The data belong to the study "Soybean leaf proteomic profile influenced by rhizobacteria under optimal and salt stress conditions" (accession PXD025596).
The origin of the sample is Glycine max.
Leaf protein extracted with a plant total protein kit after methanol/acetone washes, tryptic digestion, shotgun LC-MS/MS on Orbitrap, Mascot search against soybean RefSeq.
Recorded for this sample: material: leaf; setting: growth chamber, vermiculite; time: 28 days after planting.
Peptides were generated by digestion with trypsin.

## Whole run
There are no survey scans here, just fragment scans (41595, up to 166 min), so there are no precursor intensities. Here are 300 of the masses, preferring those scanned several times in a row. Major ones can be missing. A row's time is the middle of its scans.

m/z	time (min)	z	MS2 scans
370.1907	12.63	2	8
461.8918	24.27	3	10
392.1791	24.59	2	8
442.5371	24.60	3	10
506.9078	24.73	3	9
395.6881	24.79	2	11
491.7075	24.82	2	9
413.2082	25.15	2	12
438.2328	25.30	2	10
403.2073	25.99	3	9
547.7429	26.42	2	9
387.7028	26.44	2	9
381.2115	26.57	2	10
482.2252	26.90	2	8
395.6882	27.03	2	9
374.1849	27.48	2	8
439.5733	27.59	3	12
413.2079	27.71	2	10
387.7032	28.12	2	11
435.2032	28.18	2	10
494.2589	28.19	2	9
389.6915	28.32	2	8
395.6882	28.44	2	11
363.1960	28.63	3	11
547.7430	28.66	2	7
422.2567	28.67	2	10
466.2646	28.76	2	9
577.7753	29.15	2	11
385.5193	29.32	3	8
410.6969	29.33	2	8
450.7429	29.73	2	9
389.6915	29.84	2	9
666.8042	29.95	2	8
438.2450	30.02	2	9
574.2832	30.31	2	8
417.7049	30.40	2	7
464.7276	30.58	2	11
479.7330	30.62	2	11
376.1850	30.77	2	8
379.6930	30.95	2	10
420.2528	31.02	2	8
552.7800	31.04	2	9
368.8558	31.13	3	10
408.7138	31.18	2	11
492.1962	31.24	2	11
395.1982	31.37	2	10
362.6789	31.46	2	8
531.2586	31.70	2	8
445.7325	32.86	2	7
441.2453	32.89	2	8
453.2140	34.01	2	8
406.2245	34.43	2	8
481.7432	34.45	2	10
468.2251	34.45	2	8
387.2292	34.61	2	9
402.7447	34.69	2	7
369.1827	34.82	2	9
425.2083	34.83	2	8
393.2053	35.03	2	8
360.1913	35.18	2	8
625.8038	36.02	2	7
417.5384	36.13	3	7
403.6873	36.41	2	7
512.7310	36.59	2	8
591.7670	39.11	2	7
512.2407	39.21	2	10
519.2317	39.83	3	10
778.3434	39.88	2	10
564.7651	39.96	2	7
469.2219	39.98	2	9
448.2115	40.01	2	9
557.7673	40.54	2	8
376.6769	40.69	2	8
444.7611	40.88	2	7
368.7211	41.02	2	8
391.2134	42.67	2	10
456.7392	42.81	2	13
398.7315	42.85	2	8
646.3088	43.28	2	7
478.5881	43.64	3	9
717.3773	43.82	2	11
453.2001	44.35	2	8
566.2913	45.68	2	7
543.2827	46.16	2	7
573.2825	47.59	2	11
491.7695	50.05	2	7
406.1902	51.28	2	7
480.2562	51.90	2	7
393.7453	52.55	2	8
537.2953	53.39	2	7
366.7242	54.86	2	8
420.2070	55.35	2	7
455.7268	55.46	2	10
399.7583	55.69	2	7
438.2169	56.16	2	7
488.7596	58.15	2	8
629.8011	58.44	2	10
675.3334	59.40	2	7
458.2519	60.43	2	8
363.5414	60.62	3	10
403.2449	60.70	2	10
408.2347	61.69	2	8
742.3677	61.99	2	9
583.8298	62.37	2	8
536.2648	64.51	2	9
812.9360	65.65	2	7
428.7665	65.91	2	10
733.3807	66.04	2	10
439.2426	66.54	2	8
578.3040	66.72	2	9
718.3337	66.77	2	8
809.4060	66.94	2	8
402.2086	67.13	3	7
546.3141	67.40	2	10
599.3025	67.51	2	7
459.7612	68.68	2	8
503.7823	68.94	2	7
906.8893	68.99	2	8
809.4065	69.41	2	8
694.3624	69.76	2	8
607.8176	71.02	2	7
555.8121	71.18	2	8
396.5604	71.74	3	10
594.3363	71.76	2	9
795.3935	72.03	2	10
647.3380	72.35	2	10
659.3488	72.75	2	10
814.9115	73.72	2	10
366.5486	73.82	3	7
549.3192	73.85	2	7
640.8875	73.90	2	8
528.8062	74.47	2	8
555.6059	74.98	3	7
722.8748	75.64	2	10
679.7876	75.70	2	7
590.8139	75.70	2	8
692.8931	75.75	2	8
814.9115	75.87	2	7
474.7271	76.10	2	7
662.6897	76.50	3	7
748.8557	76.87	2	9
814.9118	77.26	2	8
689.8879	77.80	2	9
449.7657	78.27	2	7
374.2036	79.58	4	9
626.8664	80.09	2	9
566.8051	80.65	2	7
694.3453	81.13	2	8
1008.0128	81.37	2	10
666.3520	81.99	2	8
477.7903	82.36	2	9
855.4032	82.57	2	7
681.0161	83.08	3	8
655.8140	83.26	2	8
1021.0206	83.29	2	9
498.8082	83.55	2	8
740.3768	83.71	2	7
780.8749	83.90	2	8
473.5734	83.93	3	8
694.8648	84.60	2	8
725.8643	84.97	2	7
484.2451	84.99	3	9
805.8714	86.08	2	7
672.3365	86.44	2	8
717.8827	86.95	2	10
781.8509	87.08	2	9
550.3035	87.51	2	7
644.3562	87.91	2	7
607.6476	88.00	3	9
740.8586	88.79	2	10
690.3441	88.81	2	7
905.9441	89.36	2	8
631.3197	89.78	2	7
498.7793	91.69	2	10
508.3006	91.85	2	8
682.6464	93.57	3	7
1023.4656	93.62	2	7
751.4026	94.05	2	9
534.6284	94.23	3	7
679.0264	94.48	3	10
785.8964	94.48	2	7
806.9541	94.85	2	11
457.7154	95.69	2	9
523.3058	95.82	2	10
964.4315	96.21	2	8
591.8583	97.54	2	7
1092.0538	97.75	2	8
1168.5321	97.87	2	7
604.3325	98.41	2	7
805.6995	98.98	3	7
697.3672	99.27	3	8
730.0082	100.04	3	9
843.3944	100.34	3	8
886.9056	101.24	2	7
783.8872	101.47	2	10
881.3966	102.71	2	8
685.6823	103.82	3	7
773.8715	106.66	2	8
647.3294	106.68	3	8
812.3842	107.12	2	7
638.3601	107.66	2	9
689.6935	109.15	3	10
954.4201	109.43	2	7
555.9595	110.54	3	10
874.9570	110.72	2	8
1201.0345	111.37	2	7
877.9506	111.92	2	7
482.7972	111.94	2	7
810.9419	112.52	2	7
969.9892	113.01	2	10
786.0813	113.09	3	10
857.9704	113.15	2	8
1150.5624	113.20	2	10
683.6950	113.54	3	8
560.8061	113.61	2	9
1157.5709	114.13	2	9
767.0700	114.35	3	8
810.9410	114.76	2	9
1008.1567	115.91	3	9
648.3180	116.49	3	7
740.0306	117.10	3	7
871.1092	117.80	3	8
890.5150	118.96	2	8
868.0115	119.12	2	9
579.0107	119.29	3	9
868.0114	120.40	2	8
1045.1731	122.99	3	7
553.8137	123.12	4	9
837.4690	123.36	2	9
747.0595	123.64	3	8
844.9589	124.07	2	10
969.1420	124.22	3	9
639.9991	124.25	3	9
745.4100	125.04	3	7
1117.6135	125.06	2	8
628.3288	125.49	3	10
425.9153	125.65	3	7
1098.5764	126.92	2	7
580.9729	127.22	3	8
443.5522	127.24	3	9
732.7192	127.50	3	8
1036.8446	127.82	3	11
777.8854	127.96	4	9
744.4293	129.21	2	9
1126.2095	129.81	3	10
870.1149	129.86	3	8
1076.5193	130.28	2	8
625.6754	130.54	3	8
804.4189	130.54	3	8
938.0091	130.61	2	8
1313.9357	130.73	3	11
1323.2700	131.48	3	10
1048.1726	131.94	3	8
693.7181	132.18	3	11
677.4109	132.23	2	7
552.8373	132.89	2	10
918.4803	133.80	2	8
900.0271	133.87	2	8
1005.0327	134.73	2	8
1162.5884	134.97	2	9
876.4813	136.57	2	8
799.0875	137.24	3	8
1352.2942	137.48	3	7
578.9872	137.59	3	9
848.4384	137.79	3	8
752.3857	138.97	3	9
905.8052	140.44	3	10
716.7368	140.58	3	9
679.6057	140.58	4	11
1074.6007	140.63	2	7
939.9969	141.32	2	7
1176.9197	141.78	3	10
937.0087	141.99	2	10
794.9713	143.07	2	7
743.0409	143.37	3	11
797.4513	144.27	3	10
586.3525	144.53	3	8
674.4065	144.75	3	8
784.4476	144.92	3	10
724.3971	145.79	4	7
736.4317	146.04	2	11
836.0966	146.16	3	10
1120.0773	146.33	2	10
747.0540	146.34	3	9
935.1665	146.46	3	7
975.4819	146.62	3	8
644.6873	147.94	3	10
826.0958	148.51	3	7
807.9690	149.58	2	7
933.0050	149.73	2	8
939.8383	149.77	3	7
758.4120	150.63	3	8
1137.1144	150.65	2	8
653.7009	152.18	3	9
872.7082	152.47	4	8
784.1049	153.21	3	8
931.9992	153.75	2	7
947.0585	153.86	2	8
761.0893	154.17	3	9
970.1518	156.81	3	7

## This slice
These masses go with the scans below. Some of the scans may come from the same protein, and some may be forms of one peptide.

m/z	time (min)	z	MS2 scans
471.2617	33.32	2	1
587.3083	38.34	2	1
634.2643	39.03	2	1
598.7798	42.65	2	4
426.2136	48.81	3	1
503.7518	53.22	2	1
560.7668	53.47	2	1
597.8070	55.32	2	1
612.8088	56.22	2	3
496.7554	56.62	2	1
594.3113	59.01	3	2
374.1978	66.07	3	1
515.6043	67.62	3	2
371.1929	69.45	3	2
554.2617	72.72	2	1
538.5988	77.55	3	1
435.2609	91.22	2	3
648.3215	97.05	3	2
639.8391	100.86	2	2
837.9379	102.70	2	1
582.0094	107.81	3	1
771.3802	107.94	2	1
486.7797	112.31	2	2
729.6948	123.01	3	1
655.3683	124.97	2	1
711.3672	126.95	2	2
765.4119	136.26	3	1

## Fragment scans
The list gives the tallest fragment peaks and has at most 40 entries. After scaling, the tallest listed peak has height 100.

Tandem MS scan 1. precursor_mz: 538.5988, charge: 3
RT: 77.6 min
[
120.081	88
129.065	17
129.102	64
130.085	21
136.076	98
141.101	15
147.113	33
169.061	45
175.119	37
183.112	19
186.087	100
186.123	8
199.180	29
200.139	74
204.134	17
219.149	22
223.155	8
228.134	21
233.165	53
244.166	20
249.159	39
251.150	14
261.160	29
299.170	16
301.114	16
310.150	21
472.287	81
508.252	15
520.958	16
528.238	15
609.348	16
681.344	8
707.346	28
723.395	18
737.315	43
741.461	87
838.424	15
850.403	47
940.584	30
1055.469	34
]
Assignments: 175.119 -> y1; 472.287 -> y4; 609.348 -> y5; 723.395 -> y6; 838.424 -> y7; 1055.469 -> y9; 528.238 -> y9^2+; 186.087 -> b2; 299.170 -> b3; 228.134 -> y4-NH3^2+; 169.061 -> b2-NH3; 120.081 -> Imm-F
Likeliest peptide: GQIFLGC[Carbamidomethyl]DNHPLSR
Certainty: 99%
Alternative assignments: none in contention
From: NAD-dependent epimerase/dehydratase domain-containing protein (LOC100804718, I1K383)

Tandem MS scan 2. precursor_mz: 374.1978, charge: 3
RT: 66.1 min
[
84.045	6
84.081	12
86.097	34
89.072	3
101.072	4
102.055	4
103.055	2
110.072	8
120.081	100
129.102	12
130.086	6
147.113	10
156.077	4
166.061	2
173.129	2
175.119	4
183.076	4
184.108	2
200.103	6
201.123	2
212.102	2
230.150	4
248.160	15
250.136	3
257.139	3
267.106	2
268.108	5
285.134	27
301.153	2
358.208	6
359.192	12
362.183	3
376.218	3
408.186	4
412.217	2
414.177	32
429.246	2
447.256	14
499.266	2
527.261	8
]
Assignments: 147.113 -> y1; 248.160 -> y2; 376.218 -> y3; 447.256 -> y4; 285.134 -> b2; 414.177 -> b3; 527.261 -> b4; 129.102 -> y1-H2O; 130.086 -> y1-NH3; 230.150 -> y2-H2O; 358.208 -> y3-H2O; 359.192 -> y3-NH3; 429.246 -> y4-H2O; 257.139 -> a2; 499.266 -> a4; 200.103 -> int AQ; 301.153 -> int AQT; 84.045 -> Imm-E-H2O; 84.081 -> Imm-K-NH3; 86.097 -> Imm-L/I; 101.072 -> Imm-Q; 102.055 -> Imm-E; 110.072 -> Imm-H; 120.081 -> Imm-F
Likeliest peptide: FHELFAQTK
Certainty: 99%
Alternative assignments: none in contention
From: Clathrin heavy chain (LOC100786617, I1JIA0)

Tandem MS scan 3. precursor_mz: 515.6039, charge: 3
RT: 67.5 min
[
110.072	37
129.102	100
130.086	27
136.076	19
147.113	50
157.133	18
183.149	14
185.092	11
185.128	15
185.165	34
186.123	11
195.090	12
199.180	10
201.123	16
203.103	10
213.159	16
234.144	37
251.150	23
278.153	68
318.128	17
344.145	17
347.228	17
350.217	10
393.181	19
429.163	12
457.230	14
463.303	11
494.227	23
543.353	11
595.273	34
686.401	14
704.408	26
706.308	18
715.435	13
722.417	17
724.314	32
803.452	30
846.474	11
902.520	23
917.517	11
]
Assignments: 147.113 -> y1; 278.153 -> y2; 393.181 -> y3; 494.227 -> y4; 595.273 -> y5; 724.314 -> y6; 213.159 -> b2; 463.303 -> b4; 722.417 -> b7; 129.102 -> y1-H2O; 130.086 -> y1-NH3; 706.308 -> y6-H2O; 704.408 -> b7-H2O; 185.165 -> a2; 185.092 -> int TT-H2O; 201.123 -> int TV; 203.103 -> int TT; 251.150 -> int LH; 318.128 -> int TTD; 350.217 -> int VLH; 110.072 -> Imm-H
Likeliest peptide: IVLHGTTVETTDMK
Certainty: 99%
Alternative assignments: none in contention
From: PITH domain-containing protein (LOC100305857, I1LBK9)

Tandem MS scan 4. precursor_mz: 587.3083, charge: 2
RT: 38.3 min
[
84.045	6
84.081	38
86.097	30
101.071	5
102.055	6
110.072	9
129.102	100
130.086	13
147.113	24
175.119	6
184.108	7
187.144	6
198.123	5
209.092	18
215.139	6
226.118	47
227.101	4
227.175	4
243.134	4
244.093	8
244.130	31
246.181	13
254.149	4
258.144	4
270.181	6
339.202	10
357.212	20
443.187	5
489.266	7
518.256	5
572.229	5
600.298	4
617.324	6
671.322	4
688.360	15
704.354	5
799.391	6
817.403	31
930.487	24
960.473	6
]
Assignments: 147.113 -> y1; 246.181 -> y2; 489.266 -> y4; 617.324 -> y5; 688.360 -> y6; 817.403 -> y7; 930.487 -> y8; 244.130 -> b2; 357.212 -> b3; 799.391 -> b7; 129.102 -> y1-H2O; 130.086 -> y1-NH3; 600.298 -> y5-NH3; 226.118 -> b2-H2O; 227.101 -> b2-NH3; 339.202 -> b3-H2O; 215.139 -> int IE-CO; 243.134 -> int IE; 244.093 -> int NE; 443.187 -> int EAQN; 84.045 -> Imm-E-H2O; 84.081 -> Imm-K-NH3; 86.097 -> Imm-L/I; 101.071 -> Imm-Q; 102.055 -> Imm-E
Likeliest peptide: DKIEAQNEVK
Certainty: 99%
Alternative assignments: none in contention
From: Clathrin heavy chain (LOC100786617, I1JIA0)

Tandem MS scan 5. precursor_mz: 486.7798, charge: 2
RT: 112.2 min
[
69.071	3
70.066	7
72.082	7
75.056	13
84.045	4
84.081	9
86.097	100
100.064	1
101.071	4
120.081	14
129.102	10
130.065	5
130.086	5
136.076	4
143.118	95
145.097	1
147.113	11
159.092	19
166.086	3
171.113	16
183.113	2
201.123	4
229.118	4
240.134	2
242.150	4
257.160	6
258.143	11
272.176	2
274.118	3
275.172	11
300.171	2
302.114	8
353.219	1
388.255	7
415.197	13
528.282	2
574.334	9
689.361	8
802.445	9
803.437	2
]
Assignments: 147.113 -> y1; 275.172 -> y2; 388.255 -> y3; 574.334 -> y4; 689.361 -> y5; 802.445 -> y6; 171.113 -> b2; 129.102 -> y1-H2O; 130.086 -> y1-NH3; 257.160 -> y2-H2O; 258.143 -> y2-NH3; 143.118 -> a2; 201.123 -> int LD-CO; 229.118 -> int LD; 242.150 -> int LQ; 272.176 -> int WL-CO; 274.118 -> int DW-CO; 300.171 -> int WL; 302.114 -> int DW; 415.197 -> int LDW; 528.282 -> int ILDW; 84.045 -> Imm-Q-NH3; 84.081 -> Imm-K-NH3; 86.097 -> Imm-L/I; 101.071 -> Imm-Q; 159.092 -> Imm-W
Likeliest peptide: GILDWLQK
Certainty: 99%
Alternative assignments: none in contention
From: Uncharacterized protein (LOC100800755, I1LED1)

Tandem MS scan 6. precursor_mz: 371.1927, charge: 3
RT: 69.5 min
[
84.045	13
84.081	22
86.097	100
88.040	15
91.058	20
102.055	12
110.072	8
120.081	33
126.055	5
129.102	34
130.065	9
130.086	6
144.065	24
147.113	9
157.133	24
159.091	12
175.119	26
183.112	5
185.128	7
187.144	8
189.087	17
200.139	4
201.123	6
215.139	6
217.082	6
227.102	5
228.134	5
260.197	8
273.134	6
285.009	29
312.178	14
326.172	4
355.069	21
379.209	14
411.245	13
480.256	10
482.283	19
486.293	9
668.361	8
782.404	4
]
Assignments: 175.119 -> y1; 312.178 -> y2; 411.245 -> y3; 482.283 -> y4; 668.361 -> y5; 782.404 -> y6; 217.082 -> b2; 326.172 -> y5-NH3^2+; 88.040 -> a1; 189.087 -> a2; 187.144 -> int TL-CO; 200.139 -> int LN-CO; 215.139 -> int TL; 228.134 -> int LN; 86.097 -> Imm-L/I; 110.072 -> Imm-H; 159.091 -> Imm-W
Likeliest peptide: DTLNWAVHR
Certainty: 99%
Alternative assignments: none in contention
From: NADH dehydrogenase [ubiquinone] 1 beta subcomplex subunit 9 (GLYMA_06G007900, I1K725)

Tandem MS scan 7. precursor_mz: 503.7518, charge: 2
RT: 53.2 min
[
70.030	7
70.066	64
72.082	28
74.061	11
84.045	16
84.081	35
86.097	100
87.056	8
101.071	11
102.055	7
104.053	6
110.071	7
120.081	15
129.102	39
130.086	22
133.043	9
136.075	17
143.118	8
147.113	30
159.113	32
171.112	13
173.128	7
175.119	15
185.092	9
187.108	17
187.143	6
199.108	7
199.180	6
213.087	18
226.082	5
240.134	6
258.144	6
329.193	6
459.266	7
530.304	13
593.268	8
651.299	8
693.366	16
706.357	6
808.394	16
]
Assignments: 175.119 -> y1; 459.266 -> y4; 530.304 -> y5; 693.366 -> y6; 808.394 -> y7; 199.108 -> b2; 74.061 -> a1; 171.112 -> a2; 185.092 -> int PD-CO; 213.087 -> int PD; 70.066 -> Imm-P; 86.097 -> Imm-L/I; 87.056 -> Imm-N; 136.075 -> Imm-Y
Likeliest peptide: TPDYAGNIR
Certainty: 99%
Alternative assignments: none in contention
From: NAD-dependent epimerase/dehydratase domain-containing protein (LOC100804718, I1K383)

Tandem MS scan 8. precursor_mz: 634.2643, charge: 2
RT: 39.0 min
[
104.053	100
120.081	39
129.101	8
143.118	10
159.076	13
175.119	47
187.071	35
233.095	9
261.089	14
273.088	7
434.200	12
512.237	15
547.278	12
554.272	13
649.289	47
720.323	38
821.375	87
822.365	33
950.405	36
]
Assignments: 175.119 -> y1; 434.200 -> y4; 649.289 -> y6; 720.323 -> y7; 821.375 -> y8; 950.405 -> y9; 187.071 -> b2; 159.076 -> a2; 233.095 -> int ME-CO; 261.089 -> int ME; 104.053 -> Imm-M
Likeliest peptide: DAMETASQSGDR
Certainty: 99%
Alternative assignments: none in contention
From: a variant or close relative of Clathrin heavy chain (LOC100786617, I1JIA0)

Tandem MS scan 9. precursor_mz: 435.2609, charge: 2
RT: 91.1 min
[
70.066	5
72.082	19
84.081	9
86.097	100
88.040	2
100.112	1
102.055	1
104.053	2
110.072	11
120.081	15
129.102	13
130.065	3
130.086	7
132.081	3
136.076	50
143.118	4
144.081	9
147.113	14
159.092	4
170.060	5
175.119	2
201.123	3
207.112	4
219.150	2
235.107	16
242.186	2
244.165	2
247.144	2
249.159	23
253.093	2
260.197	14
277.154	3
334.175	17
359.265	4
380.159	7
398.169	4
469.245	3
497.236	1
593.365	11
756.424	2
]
Assignments: 147.113 -> y1; 260.197 -> y2; 359.265 -> y3; 593.365 -> y5; 756.424 -> y6; 277.154 -> b2; 129.102 -> y1-H2O; 130.086 -> y1-NH3; 242.186 -> y2-H2O; 249.159 -> a2; 207.112 -> int SF-CO; 219.150 -> int FV-CO; 235.107 -> int SF; 247.144 -> int FV; 334.175 -> int SFV; 380.159 -> int YSF-H2O; 398.169 -> int YSF; 497.236 -> int YSFV; 72.082 -> Imm-V; 84.081 -> Imm-K-NH3; 86.097 -> Imm-L/I; 120.081 -> Imm-F; 136.076 -> Imm-Y
Likeliest peptide: LYSFVIK
Certainty: 98%
Alternative assignments: none in contention
From: PITH domain-containing protein (LOC100305857, I1LBK9)

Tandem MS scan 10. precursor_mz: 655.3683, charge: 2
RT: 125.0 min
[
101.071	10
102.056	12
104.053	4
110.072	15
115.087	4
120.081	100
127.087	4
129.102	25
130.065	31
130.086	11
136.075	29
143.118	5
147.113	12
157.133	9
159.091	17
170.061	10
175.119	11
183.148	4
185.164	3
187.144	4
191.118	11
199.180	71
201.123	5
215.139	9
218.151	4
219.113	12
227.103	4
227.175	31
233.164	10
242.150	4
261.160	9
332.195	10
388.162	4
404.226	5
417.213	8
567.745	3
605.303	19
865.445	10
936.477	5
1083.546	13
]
Assignments: 147.113 -> y1; 218.151 -> y2; 404.226 -> y3; 605.303 -> y5; 865.445 -> y7; 936.477 -> y8; 1083.546 -> y9; 227.175 -> b2; 129.102 -> y1-H2O; 130.086 -> y1-NH3; 201.123 -> y2-NH3; 199.180 -> a2; 191.118 -> int FA-CO; 219.113 -> int FA; 233.164 -> int IF-CO; 261.160 -> int IF; 332.195 -> int IFA; 388.162 -> int SNW; 120.081 -> Imm-F; 159.091 -> Imm-W
Likeliest peptide: IIFAFISNWAK
Certainty: 99%
Alternative assignments: none in contention
From: Clathrin heavy chain (LOC100786617, I1JIA0)

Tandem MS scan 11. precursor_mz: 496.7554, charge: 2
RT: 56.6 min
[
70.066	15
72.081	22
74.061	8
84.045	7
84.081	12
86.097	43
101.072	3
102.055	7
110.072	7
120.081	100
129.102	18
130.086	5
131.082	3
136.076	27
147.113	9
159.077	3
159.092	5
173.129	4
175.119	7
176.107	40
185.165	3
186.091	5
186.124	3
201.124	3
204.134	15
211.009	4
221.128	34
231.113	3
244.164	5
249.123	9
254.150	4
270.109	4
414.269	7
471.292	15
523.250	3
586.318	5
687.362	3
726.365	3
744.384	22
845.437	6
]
Assignments: 147.113 -> y1; 204.134 -> y2; 414.269 -> y4; 471.292 -> y5; 586.318 -> y6; 687.362 -> y7; 744.384 -> y8; 845.437 -> y9; 249.123 -> b2; 129.102 -> y1-H2O; 130.086 -> y1-NH3; 186.124 -> y2-H2O; 231.113 -> b2-H2O; 221.128 -> a2; 131.082 -> int TG-CO; 159.077 -> int TG; 270.109 -> int DGP; 70.066 -> Imm-P; 74.061 -> Imm-T; 84.081 -> Imm-K-NH3; 86.097 -> Imm-L/I; 120.081 -> Imm-F
Likeliest peptide: FTGTDGPLGK
Certainty: 99%
Alternative assignments: none in contention
From: NAD-dependent epimerase/dehydratase domain-containing protein (LOC100804718, I1K383)

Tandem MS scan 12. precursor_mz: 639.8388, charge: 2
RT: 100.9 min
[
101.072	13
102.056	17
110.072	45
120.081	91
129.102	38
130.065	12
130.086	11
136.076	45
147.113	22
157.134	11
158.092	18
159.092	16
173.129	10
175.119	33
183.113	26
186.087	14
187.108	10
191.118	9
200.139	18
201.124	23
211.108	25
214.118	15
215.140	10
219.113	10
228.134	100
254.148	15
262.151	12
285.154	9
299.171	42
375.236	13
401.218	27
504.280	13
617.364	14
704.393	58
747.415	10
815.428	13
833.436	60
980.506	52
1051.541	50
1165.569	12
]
Assignments: 175.119 -> y1; 262.151 -> y2; 375.236 -> y3; 504.280 -> y4; 617.364 -> y5; 704.393 -> y6; 833.436 -> y7; 980.506 -> y8; 1051.541 -> y9; 228.134 -> b2; 299.171 -> b3; 158.092 -> y1-NH3; 815.428 -> y7-H2O; 211.108 -> b2-NH3; 200.139 -> a2; 173.129 -> int SL-CO; 183.113 -> int SL-H2O; 186.087 -> int NA; 191.118 -> int AF-CO; 201.124 -> int SL; 219.113 -> int AF; 102.056 -> Imm-E; 120.081 -> Imm-F
Likeliest peptide: LNAFESLELSR
Certainty: 99%
Alternative assignments: none in contention
From: Clathrin heavy chain (LOC100786617, I1JIA0)

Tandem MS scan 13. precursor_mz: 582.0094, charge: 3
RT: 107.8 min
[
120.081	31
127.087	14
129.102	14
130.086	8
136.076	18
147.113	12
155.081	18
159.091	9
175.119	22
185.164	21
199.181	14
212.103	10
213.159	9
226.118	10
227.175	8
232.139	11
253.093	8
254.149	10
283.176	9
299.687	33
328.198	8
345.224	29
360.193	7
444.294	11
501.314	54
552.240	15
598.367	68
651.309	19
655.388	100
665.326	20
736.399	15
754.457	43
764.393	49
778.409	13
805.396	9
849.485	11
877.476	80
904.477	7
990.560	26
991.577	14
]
Assignments: 175.119 -> y1; 232.139 -> y2; 345.224 -> y3; 444.294 -> y4; 501.314 -> y5; 598.367 -> y6; 299.687 -> y6^2+; 655.388 -> y7; 328.198 -> y7^2+; 754.457 -> y8; 213.159 -> b2; 651.309 -> b6; 764.393 -> b7; 877.476 -> b8; 990.560 -> b9; 185.164 -> a2; 736.399 -> a7; 849.485 -> a8; 127.087 -> int GP-CO; 155.081 -> int GP; 199.181 -> int LL-CO; 212.103 -> int GPG; 227.175 -> int LL; 253.093 -> int HD; 254.149 -> int VGP
Likeliest peptide: VIGEHDLLIVGPGVLGR
Certainty: 99%
Alternative assignments: none in contention
From: NAD-dependent epimerase/dehydratase domain-containing protein (LOC100804718, I1K383)

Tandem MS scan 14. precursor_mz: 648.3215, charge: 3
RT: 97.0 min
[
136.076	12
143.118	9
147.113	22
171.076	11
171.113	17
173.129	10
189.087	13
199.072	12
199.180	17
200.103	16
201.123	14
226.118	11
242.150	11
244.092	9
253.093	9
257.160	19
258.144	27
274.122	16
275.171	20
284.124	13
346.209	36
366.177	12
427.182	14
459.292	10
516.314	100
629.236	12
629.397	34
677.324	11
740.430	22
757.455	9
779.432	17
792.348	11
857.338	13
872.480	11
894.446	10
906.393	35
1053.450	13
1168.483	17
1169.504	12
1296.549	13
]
Assignments: 147.113 -> y1; 275.171 -> y2; 346.209 -> y3; 459.292 -> y4; 516.314 -> y5; 629.397 -> y6; 757.455 -> y7; 872.480 -> y8; 257.160 -> y2-H2O; 258.144 -> y2-NH3; 740.430 -> y7-NH3; 199.072 -> b2-H2O; 427.182 -> b4-H2O; 677.324 -> b6-H2O; 792.348 -> b7-H2O; 906.393 -> b8-H2O; 1168.483 -> b10-H2O; 1296.549 -> b11-H2O; 189.087 -> a2; 143.118 -> int IG-CO; 171.113 -> int IG; 173.129 -> int SI-CO; 200.103 -> int AQ; 201.123 -> int SI; 242.150 -> int QI; 244.092 -> int DQ; 253.093 -> int HD; 366.177 -> int DLH
Likeliest peptide: ESIDLHDNFDQIGLAQK
Certainty: 99%
Alternative assignments: none in contention
From: Clathrin heavy chain (LOC100786617, I1JIA0)

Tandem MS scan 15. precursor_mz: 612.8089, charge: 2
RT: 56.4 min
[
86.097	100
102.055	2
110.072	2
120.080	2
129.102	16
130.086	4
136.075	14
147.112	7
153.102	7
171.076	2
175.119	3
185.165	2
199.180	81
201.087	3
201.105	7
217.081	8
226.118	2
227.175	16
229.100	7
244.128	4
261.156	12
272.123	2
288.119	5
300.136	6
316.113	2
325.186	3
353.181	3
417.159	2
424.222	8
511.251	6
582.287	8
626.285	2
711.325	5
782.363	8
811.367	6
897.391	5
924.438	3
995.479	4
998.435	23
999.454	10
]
Assignments: 147.112 -> y1; 261.156 -> y2; 424.222 -> y3; 511.251 -> y4; 582.287 -> y5; 711.325 -> y6; 782.363 -> y7; 897.391 -> y8; 998.435 -> y9; 227.175 -> b2; 129.102 -> y1-H2O; 130.086 -> y1-NH3; 244.128 -> y2-NH3; 199.180 -> a2; 201.087 -> int AE; 217.081 -> int TD; 272.123 -> int AEA; 288.119 -> int TDA; 316.113 -> int DAE; 417.159 -> int TDAE; 86.097 -> Imm-L/I; 102.055 -> Imm-E; 136.075 -> Imm-Y
Likeliest peptide: LITDAEASYNK
Certainty: 99%
Alternative assignments: none in contention
From: NADH dehydrogenase [ubiquinone] 1 beta subcomplex subunit 9 (GLYMA_06G007900, I1K725)

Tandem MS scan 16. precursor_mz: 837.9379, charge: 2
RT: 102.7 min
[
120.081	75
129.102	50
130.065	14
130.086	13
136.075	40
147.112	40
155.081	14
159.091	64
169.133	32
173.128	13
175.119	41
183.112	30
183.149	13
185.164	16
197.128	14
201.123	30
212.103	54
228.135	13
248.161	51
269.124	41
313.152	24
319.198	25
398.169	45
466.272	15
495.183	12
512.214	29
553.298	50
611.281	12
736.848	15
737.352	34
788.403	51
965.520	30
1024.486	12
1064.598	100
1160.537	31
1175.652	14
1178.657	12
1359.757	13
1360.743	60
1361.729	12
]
Assignments: 147.112 -> y1; 248.161 -> y2; 319.198 -> y3; 466.272 -> y4; 553.298 -> y5; 1064.598 -> y10; 1178.657 -> y11; 788.403 -> y15^2+; 197.128 -> b2; 611.281 -> b6; 129.102 -> y1-H2O; 130.086 -> y1-NH3; 169.133 -> a2; 269.124 -> int PGN; 398.169 -> int PGNE; 512.214 -> int PGNEN; 120.081 -> Imm-F
Likeliest peptide: VPGNENPSTLISFATK
Certainty: 99%
Alternative assignments: none in contention
From: a variant or close relative of Clathrin heavy chain (LOC100786617, I1JIA0)

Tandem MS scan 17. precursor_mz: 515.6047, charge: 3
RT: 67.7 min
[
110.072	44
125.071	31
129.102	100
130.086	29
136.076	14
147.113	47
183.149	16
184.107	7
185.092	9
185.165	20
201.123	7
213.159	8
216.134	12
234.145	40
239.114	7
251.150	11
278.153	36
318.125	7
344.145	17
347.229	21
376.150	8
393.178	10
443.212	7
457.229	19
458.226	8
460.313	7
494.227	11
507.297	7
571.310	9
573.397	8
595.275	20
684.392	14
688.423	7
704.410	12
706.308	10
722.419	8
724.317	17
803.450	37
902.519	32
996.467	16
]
Same precursor as scan 3 and at about the same time. The peaks in common include scan 3's b2, b7, y1, y2, y3, y4, y5 and y6.
Assignments: 147.113 -> y1; 278.153 -> y2; 393.178 -> y3; 494.227 -> y4; 595.275 -> y5; 724.317 -> y6; 213.159 -> b2; 722.419 -> b7; 129.102 -> y1-H2O; 130.086 -> y1-NH3; 376.150 -> y3-NH3; 706.308 -> y6-H2O; 704.410 -> b7-H2O; 185.165 -> a2; 110.072 -> Imm-H
Likeliest peptide: IVLHGTTVETTDMK
Certainty: 99%
Alternative assignments: none in contention
From: PITH domain-containing protein (LOC100305857, I1LBK9)

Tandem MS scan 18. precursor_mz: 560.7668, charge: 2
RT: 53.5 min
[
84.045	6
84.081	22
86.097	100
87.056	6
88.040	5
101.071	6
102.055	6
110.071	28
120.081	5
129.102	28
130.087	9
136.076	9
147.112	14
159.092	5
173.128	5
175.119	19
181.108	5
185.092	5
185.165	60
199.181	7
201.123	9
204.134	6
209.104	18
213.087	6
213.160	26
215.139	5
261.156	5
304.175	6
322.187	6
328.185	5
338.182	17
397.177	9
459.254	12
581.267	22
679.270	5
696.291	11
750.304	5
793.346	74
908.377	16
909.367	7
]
Assignments: 175.119 -> y1; 338.182 -> y2; 581.267 -> y4; 696.291 -> y5; 793.346 -> y6; 397.177 -> y6^2+; 908.377 -> y7; 213.160 -> b2; 328.185 -> b3; 679.270 -> y5-NH3; 185.165 -> a2; 185.092 -> int DP-CO; 213.087 -> int DP; 84.045 -> Imm-E-H2O; 86.097 -> Imm-L/I; 87.056 -> Imm-N; 88.040 -> Imm-D; 102.055 -> Imm-E; 136.076 -> Imm-Y
Likeliest peptide: VLDPDNEYR
Certainty: 99%
Alternative assignments: none in contention
From: Clathrin heavy chain (LOC100786617, I1JIA0)

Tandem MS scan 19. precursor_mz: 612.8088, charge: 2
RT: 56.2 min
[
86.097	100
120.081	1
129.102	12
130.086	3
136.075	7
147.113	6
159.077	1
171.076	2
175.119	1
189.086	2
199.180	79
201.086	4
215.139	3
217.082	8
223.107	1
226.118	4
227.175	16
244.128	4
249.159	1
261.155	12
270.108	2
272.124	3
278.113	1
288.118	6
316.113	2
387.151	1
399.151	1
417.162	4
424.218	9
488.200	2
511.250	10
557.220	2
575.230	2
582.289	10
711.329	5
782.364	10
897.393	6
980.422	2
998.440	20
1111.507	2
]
The same precursor as scan 15 and at about the same time. Recurring here: that scan's y2, y3, y4, y5, y6, y7, y8 and y9.
Assignments: 147.113 -> y1; 261.155 -> y2; 424.218 -> y3; 511.250 -> y4; 582.289 -> y5; 711.329 -> y6; 782.364 -> y7; 897.393 -> y8; 998.440 -> y9; 227.175 -> b2; 129.102 -> y1-H2O; 130.086 -> y1-NH3; 244.128 -> y2-NH3; 980.422 -> y9-H2O; 199.180 -> a2; 159.077 -> int AS; 189.086 -> int TD-CO; 201.086 -> int AE; 215.139 -> int IT; 217.082 -> int TD; 270.108 -> int TDA-H2O; 272.124 -> int AEA; 278.113 -> int YN; 288.118 -> int TDA; 316.113 -> int DAE; 387.151 -> int DAEA; 417.162 -> int TDAE; 86.097 -> Imm-L/I; 136.075 -> Imm-Y
Likeliest peptide: LITDAEASYNK
Certainty: 99%
Alternative assignments: none in contention
From: NADH dehydrogenase [ubiquinone] 1 beta subcomplex subunit 9 (GLYMA_06G007900, I1K725)

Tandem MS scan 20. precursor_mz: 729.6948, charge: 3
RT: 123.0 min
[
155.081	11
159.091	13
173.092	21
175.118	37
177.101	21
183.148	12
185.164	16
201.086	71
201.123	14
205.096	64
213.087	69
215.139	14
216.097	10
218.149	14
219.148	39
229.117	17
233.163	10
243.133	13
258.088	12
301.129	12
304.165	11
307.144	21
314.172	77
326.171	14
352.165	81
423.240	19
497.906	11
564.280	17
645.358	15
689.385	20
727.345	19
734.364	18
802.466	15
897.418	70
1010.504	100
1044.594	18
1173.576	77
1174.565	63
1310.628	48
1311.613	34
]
Assignments: 175.118 -> y1; 734.364 -> y6; 897.418 -> y7; 1010.504 -> y8; 1173.576 -> y9; 1310.628 -> y10; 205.096 -> b2; 352.165 -> b3; 177.101 -> a2; 201.123 -> int DL-CO; 213.087 -> int PD; 215.139 -> int LT; 216.097 -> int TN; 229.117 -> int DL; 301.129 -> int HY; 304.165 -> int GFV; 326.171 -> int PDL
Likeliest peptide: FGFVPDLTHYLYTNNMVR
Certainty: 90%
Alternative assignments: none in contention
From: Clathrin heavy chain (LOC100786617, I1JIA0)
Another precursor seems to contribute: AEIVELITQLEAK/2 at m/z 728.92, with 201.086 -> b2; 218.149 -> y2; 314.172 -> b3; 689.385 -> y6; 802.466 -> y7; 1044.594 -> y9

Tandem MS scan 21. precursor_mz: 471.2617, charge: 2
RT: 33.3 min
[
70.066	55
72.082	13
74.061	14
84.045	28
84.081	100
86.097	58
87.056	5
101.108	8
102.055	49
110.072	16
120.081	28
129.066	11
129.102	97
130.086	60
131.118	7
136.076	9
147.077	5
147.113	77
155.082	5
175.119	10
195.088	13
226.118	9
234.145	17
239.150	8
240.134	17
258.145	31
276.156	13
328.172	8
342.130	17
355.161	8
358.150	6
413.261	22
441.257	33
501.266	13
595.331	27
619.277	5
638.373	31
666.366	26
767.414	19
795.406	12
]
Assignments: 147.113 -> y1; 276.156 -> y2; 501.266 -> y5; 328.172 -> b3; 441.257 -> b4; 595.331 -> b6; 666.366 -> b7; 795.406 -> b8; 129.102 -> y1-H2O; 130.086 -> y1-NH3; 258.145 -> y2-H2O; 413.261 -> a4; 638.373 -> a7; 767.414 -> a8; 129.066 -> int GA; 155.082 -> int PG; 226.118 -> int PGA; 355.161 -> int PGAE; 70.066 -> Imm-P; 84.045 -> Imm-E-H2O; 84.081 -> Imm-K-NH3; 86.097 -> Imm-L/I; 87.056 -> Imm-N; 101.108 -> Imm-K; 102.055 -> Imm-E
Likeliest peptide: RGNLPGAEK
Certainty: 99%
Alternative assignments: none in contention
From: Clathrin heavy chain (LOC100786617, I1JIA0)

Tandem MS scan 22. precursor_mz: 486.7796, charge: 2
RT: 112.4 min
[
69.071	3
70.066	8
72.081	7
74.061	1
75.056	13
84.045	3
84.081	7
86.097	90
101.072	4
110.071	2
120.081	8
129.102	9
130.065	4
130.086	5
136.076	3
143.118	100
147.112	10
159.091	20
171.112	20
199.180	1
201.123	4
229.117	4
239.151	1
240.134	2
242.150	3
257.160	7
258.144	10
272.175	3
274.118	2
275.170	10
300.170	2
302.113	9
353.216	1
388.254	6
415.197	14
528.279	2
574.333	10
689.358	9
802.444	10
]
The same precursor as scan 5 and at about the same time. Recurring here: that scan's b2, y1, y2, y3, y4, y5 and y6.
Assignments: 147.112 -> y1; 275.170 -> y2; 388.254 -> y3; 574.333 -> y4; 689.358 -> y5; 802.444 -> y6; 171.112 -> b2; 129.102 -> y1-H2O; 130.086 -> y1-NH3; 257.160 -> y2-H2O; 258.144 -> y2-NH3; 143.118 -> a2; 201.123 -> int LD-CO; 229.117 -> int LD; 242.150 -> int LQ; 272.175 -> int WL-CO; 274.118 -> int DW-CO; 300.170 -> int WL; 302.113 -> int DW; 415.197 -> int LDW; 528.279 -> int ILDW; 84.045 -> Imm-Q-NH3; 84.081 -> Imm-K-NH3; 86.097 -> Imm-L/I; 101.072 -> Imm-Q; 159.091 -> Imm-W
Likeliest peptide: GILDWLQK
Certainty: 99%
Alternative assignments: none in contention
From: Uncharacterized protein (LOC100800755, I1LED1)

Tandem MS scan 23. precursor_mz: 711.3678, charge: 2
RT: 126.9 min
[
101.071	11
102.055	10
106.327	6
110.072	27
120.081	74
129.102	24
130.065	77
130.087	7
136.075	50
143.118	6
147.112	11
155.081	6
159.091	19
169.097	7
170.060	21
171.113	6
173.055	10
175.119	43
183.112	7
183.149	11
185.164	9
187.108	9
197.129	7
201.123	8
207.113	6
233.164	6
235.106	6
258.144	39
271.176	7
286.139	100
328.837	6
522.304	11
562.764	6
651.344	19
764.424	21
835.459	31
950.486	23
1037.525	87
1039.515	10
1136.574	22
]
Assignments: 175.119 -> y1; 522.304 -> y4; 651.344 -> y5; 764.424 -> y6; 835.459 -> y7; 950.486 -> y8; 1037.525 -> y9; 1136.574 -> y10; 173.055 -> b2; 286.139 -> b3; 271.176 -> y2-NH3; 258.144 -> a3; 143.118 -> int GL-CO; 169.097 -> int VS-H2O; 171.113 -> int GL; 187.108 -> int VS; 207.113 -> int SF-CO; 235.106 -> int SF; 102.055 -> Imm-E; 120.081 -> Imm-F
Likeliest peptide: DGLVSDAIESFIR
Certainty: 99%
Alternative assignments: none in contention
From: Clathrin heavy chain (LOC100786617, I1JIA0)

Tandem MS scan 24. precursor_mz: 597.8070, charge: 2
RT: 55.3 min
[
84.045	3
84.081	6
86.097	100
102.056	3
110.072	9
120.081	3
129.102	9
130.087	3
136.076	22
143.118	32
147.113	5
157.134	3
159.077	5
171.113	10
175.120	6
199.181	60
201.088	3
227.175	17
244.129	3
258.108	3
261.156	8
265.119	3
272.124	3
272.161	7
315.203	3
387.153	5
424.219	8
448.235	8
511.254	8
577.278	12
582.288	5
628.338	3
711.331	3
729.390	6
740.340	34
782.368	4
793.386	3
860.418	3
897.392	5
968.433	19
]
Assignments: 147.113 -> y1; 261.156 -> y2; 424.219 -> y3; 511.254 -> y4; 582.288 -> y5; 711.331 -> y6; 782.368 -> y7; 897.392 -> y8; 968.433 -> y9; 227.175 -> b2; 129.102 -> y1-H2O; 130.087 -> y1-NH3; 244.129 -> y2-NH3; 199.181 -> a2; 159.077 -> int AS; 201.088 -> int AE; 258.108 -> int ADA; 272.124 -> int AEA; 387.153 -> int ADAE; 84.045 -> Imm-E-H2O; 84.081 -> Imm-K-NH3; 86.097 -> Imm-L/I; 102.056 -> Imm-E; 136.076 -> Imm-Y
Likeliest peptide: LIADAEASYNK
Certainty: 90%
Alternative assignments: none in contention
From: a variant or close relative of NADH dehydrogenase [ubiquinone] 1 beta subcomplex subunit 9 (GLYMA_06G007900, I1K725)

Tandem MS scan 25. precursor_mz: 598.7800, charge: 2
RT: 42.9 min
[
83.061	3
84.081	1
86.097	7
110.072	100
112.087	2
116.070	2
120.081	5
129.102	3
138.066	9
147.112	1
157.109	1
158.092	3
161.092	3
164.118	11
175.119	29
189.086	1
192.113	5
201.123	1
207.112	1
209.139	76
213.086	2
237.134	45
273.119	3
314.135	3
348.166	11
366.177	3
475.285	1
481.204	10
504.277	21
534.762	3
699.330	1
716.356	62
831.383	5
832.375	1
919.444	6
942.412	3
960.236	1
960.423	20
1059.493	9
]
Assignments: 175.119 -> y1; 504.277 -> y4; 716.356 -> y6; 831.383 -> y7; 960.423 -> y8; 1059.493 -> y9; 237.134 -> b2; 366.177 -> b3; 481.204 -> b4; 157.109 -> y1-H2O; 158.092 -> y1-NH3; 273.119 -> y2-NH3; 699.330 -> y6-NH3; 942.412 -> y8-H2O; 348.166 -> b3-H2O; 209.139 -> a2; 213.086 -> int DP; 314.135 -> int PDT; 86.097 -> Imm-L/I; 110.072 -> Imm-H; 112.087 -> Imm-R-NH3
Likeliest peptide: HVEDPDTIDR
Certainty: 99%
Alternative assignments: none in contention
From: NADH dehydrogenase [ubiquinone] 1 beta subcomplex subunit 9 (GLYMA_06G007900, I1K725)

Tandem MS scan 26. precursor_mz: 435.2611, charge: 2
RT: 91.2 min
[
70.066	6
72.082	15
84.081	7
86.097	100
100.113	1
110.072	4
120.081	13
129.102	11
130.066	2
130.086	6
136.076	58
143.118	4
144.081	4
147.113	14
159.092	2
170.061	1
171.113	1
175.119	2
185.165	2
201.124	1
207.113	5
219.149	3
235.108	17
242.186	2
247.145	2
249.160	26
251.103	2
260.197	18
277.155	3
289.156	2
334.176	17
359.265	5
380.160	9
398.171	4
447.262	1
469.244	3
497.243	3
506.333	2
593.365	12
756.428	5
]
The same precursor as scan 9 and at about the same time. Shared peaks include scan 9's b2, y1, y2, y3, y5 and y6.
Assignments: 147.113 -> y1; 260.197 -> y2; 359.265 -> y3; 506.333 -> y4; 593.365 -> y5; 756.428 -> y6; 277.155 -> b2; 129.102 -> y1-H2O; 130.086 -> y1-NH3; 242.186 -> y2-H2O; 249.160 -> a2; 207.113 -> int SF-CO; 219.149 -> int FV-CO; 235.108 -> int SF; 247.145 -> int FV; 251.103 -> int YS; 334.176 -> int SFV; 380.160 -> int YSF-H2O; 398.171 -> int YSF; 447.262 -> int SFVI; 72.082 -> Imm-V; 84.081 -> Imm-K-NH3; 86.097 -> Imm-L/I; 120.081 -> Imm-F; 136.076 -> Imm-Y
Likeliest peptide: LYSFVIK
Certainty: 99%
Alternative assignments: none in contention
From: PITH domain-containing protein (LOC100305857, I1LBK9)

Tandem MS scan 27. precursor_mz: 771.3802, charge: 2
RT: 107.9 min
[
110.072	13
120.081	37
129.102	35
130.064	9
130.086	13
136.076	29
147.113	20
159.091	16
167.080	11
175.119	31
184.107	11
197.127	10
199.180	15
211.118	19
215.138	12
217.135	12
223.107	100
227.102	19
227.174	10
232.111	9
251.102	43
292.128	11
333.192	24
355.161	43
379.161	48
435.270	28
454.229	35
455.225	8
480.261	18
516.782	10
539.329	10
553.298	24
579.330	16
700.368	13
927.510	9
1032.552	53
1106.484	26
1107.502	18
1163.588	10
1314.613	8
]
Assignments: 147.113 -> y1; 333.192 -> y2; 480.261 -> y3; 579.330 -> y4; 1032.552 -> y8; 516.782 -> y8^2+; 1163.588 -> y9; 251.102 -> b2; 379.161 -> b3; 129.102 -> y1-H2O; 130.086 -> y1-NH3; 223.107 -> a2; 227.102 -> int PE; 292.128 -> int YQ; 355.161 -> int PEQ; 454.229 -> int PEQV; 553.298 -> int PEQVV; 700.368 -> int PEQVVF; 120.081 -> Imm-F; 136.076 -> Imm-Y; 159.091 -> Imm-W
Likeliest peptide: SYQMPEQVVFWK
Certainty: 99%
Alternative assignments: none in contention
From: Clathrin heavy chain (LOC100786617, I1JIA0)

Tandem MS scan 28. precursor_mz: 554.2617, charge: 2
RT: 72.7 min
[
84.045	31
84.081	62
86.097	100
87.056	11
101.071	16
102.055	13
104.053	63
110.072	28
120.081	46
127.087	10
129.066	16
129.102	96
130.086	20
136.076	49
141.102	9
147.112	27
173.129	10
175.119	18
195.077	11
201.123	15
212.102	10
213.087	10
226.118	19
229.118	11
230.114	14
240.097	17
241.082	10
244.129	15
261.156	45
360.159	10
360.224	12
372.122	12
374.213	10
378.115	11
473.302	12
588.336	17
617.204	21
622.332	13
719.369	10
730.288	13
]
Assignments: 147.112 -> y1; 261.156 -> y2; 360.224 -> y3; 473.302 -> y4; 588.336 -> y5; 719.369 -> y6; 129.102 -> y1-H2O; 130.086 -> y1-NH3; 244.129 -> y2-NH3; 240.097 -> b2-H2O; 241.082 -> b2-NH3; 372.122 -> b3-NH3; 617.204 -> b5-H2O; 730.288 -> b6-H2O; 101.071 -> a1; 230.114 -> a2; 201.123 -> int DL-CO; 229.118 -> int DL; 360.159 -> int MDL; 378.115 -> int MMD; 84.045 -> Imm-E-H2O; 84.081 -> Imm-K-NH3; 86.097 -> Imm-L/I; 87.056 -> Imm-N; 102.055 -> Imm-E; 104.053 -> Imm-M
Likeliest peptide: QEMMDLVNK
Certainty: 99%
Alternative assignments: none in contention
From: NAD-dependent epimerase/dehydratase domain-containing protein (LOC100804718, I1K383)

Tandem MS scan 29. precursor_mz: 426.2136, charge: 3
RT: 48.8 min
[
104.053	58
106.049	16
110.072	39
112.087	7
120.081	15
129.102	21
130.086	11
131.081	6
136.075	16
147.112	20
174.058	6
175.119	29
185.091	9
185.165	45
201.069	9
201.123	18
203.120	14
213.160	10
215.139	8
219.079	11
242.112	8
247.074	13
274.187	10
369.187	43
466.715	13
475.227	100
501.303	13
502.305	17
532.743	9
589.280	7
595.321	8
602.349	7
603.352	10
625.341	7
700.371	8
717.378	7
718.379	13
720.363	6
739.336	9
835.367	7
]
Against scan 18, this peptide measures about 156.10 Da heavier. Shared peaks include that scan's b2 and y1. Moved by the same mass, divided by the ion's charge: scan 18's y6^2+ to 475.227 (y7^2+ here).
Assignments: 175.119 -> y1; 369.187 -> y5^2+; 475.227 -> y7^2+; 532.743 -> y8^2+; 589.280 -> y9^2+; 213.160 -> b2; 835.367 -> y6-NH3; 466.715 -> y7-NH3^2+; 185.165 -> a2; 112.087 -> Imm-R-NH3; 136.075 -> Imm-Y
Likeliest peptide: VLDPDNEYRR
Certainty: 99%
Alternative assignments: none in contention
From: Clathrin heavy chain (LOC100786617, I1JIA0)

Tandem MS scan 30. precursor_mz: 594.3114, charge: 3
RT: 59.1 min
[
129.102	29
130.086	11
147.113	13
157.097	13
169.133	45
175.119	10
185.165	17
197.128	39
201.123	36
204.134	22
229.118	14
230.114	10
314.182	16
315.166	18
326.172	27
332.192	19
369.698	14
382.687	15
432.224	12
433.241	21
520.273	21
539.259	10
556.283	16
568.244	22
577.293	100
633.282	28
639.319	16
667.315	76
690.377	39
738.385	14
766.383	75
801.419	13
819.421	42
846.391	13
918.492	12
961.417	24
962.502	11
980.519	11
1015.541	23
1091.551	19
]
Assignments: 147.113 -> y1; 204.134 -> y2; 332.192 -> y3; 433.241 -> y4; 520.273 -> y5; 577.293 -> y6; 690.377 -> y7; 819.421 -> y8; 918.492 -> y9; 1015.541 -> y10; 157.097 -> b2; 539.259 -> b6; 667.315 -> b7; 766.383 -> b8; 432.224 -> b9^2+; 962.502 -> b10; 1091.551 -> b11; 130.086 -> y1-NH3; 314.182 -> y3-H2O; 315.166 -> y3-NH3; 129.102 -> a2; 639.319 -> a7; 738.385 -> a8; 169.133 -> int VP-CO; 197.128 -> int VP; 201.123 -> int VE-CO; 229.118 -> int VE; 230.114 -> int TQ; 326.172 -> int PVE
Likeliest peptide: VGGSTHQVPVEIGSTQGK
Certainty: 99%
Alternative assignments: none in contention
From: Small ribosomal subunit protein uS7cz/uS7cy (rps7-A, P07135)

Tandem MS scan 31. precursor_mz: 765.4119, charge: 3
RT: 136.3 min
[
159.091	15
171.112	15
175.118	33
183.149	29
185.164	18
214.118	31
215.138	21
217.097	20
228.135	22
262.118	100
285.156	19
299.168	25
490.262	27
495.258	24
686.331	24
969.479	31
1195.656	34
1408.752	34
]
Assignments: 175.118 -> y1; 490.262 -> y4; 969.479 -> y8; 1195.656 -> y10; 1408.752 -> y12; 262.118 -> b2; 171.112 -> int AV; 214.118 -> int NV; 228.135 -> int NL; 285.156 -> int AVN
Likeliest peptide: FNLNVQAVNVLLDNIHSIDR
Certainty: 90%
Alternative assignments: none in contention
From: Clathrin heavy chain (LOC100786617, I1JIA0)

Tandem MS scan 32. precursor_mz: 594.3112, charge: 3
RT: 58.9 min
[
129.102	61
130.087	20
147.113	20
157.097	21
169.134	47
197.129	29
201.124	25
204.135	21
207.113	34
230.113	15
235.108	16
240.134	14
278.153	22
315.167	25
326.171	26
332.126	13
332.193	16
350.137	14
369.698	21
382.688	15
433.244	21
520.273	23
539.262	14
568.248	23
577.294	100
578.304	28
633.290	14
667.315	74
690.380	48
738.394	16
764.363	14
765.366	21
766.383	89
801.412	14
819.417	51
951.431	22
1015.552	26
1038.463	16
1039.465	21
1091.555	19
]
The same precursor as scan 30 and at about the same time. The peaks in common include that scan's y2, y3, y4, y5, y6, y7, y8 and y10.
Assignments: 147.113 -> y1; 204.135 -> y2; 332.193 -> y3; 433.244 -> y4; 520.273 -> y5; 577.294 -> y6; 690.380 -> y7; 819.417 -> y8; 1015.552 -> y10; 157.097 -> b2; 539.262 -> b6; 667.315 -> b7; 766.383 -> b8; 1091.555 -> b11; 130.087 -> y1-NH3; 315.167 -> y3-NH3; 801.412 -> y8-H2O; 129.102 -> a2; 738.394 -> a8; 169.134 -> int VP-CO; 197.129 -> int VP; 230.113 -> int TQ; 326.171 -> int PVE
Likeliest peptide: VGGSTHQVPVEIGSTQGK
Certainty: 99%
Alternative assignments: none in contention
From: Small ribosomal subunit protein uS7cz/uS7cy (rps7-A, P07135)

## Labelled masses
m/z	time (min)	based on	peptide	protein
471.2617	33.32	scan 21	RGNLPGAEK	Clathrin heavy chain (I1JIA0)
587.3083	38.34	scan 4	DKIEAQNEVK	Clathrin heavy chain (I1JIA0)
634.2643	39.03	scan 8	DAMETASQSGDR	a variant or close relative of Clathrin heavy chain (I1JIA0)
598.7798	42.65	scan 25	HVEDPDTIDR	NADH dehydrogenase [ubiquinone] 1 beta subcomplex subunit 9 (I1K725)
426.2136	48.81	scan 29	VLDPDNEYRR	Clathrin heavy chain (I1JIA0)
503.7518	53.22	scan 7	TPDYAGNIR	NAD-dependent epimerase/dehydratase domain-containing protein (I1K383)
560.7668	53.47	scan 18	VLDPDNEYR	Clathrin heavy chain (I1JIA0)
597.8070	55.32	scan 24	LIADAEASYNK	a variant or close relative of NADH dehydrogenase [ubiquinone] 1 beta subcomplex subunit 9 (I1K725)
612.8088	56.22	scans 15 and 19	LITDAEASYNK	NADH dehydrogenase [ubiquinone] 1 beta subcomplex subunit 9 (I1K725)
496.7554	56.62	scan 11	FTGTDGPLGK	NAD-dependent epimerase/dehydratase domain-containing protein (I1K383)
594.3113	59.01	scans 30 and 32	VGGSTHQVPVEIGSTQGK	rps7-A
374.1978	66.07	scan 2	FHELFAQTK	Clathrin heavy chain (I1JIA0)
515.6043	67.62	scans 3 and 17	IVLHGTTVETTDMK	PITH domain-containing protein (I1LBK9)
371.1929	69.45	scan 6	DTLNWAVHR	NADH dehydrogenase [ubiquinone] 1 beta subcomplex subunit 9 (I1K725)
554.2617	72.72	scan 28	QEMMDLVNK	NAD-dependent epimerase/dehydratase domain-containing protein (I1K383)
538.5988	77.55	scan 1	GQIFLGC[Carbamidomethyl]DNHPLSR	NAD-dependent epimerase/dehydratase domain-containing protein (I1K383)
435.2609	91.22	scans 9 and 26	LYSFVIK	PITH domain-containing protein (I1LBK9)
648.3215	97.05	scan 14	ESIDLHDNFDQIGLAQK	Clathrin heavy chain (I1JIA0)
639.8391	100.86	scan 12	LNAFESLELSR	Clathrin heavy chain (I1JIA0)
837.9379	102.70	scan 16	VPGNENPSTLISFATK	a variant or close relative of Clathrin heavy chain (I1JIA0)
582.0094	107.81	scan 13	VIGEHDLLIVGPGVLGR	NAD-dependent epimerase/dehydratase domain-containing protein (I1K383)
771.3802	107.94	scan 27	SYQMPEQVVFWK	Clathrin heavy chain (I1JIA0)
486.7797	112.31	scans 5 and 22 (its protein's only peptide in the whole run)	GILDWLQK	Uncharacterized protein (I1LED1) (rests on one peptide)
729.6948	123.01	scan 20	FGFVPDLTHYLYTNNMVR	Clathrin heavy chain (I1JIA0)
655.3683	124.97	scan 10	IIFAFISNWAK	Clathrin heavy chain (I1JIA0)
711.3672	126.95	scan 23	DGLVSDAIESFIR	Clathrin heavy chain (I1JIA0)
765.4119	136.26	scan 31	FNLNVQAVNVLLDNIHSIDR	Clathrin heavy chain (I1JIA0)

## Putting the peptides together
- Scans 1, 7, 11, 13 and 28: 5 peptides of NAD-dependent epimerase/dehydratase domain-containing protein (LOC100804718, I1K383). These scans cover residues 87-103, 161-169, 283-305 and 316-325 of its 353 residues.
- Scans 2, 4, 8, 10, 12, 14, 16, 18, 20, 21, 23, 27, 29 and 31: 14 peptides of Clathrin heavy chain (LOC100786617, I1JIA0) or of its close relatives.
- Scans 3, 9, 17 and 26: 2 peptides of PITH domain-containing protein (LOC100305857, I1LBK9). These scans cover residues 72-78 and 155-168 of its 176 residues.
- Scans 6, 15, 19, 24 and 25: 4 peptides of NADH dehydrogenase [ubiquinone] 1 beta subcomplex subunit 9 (GLYMA_06G007900, I1K725) or of its close relatives.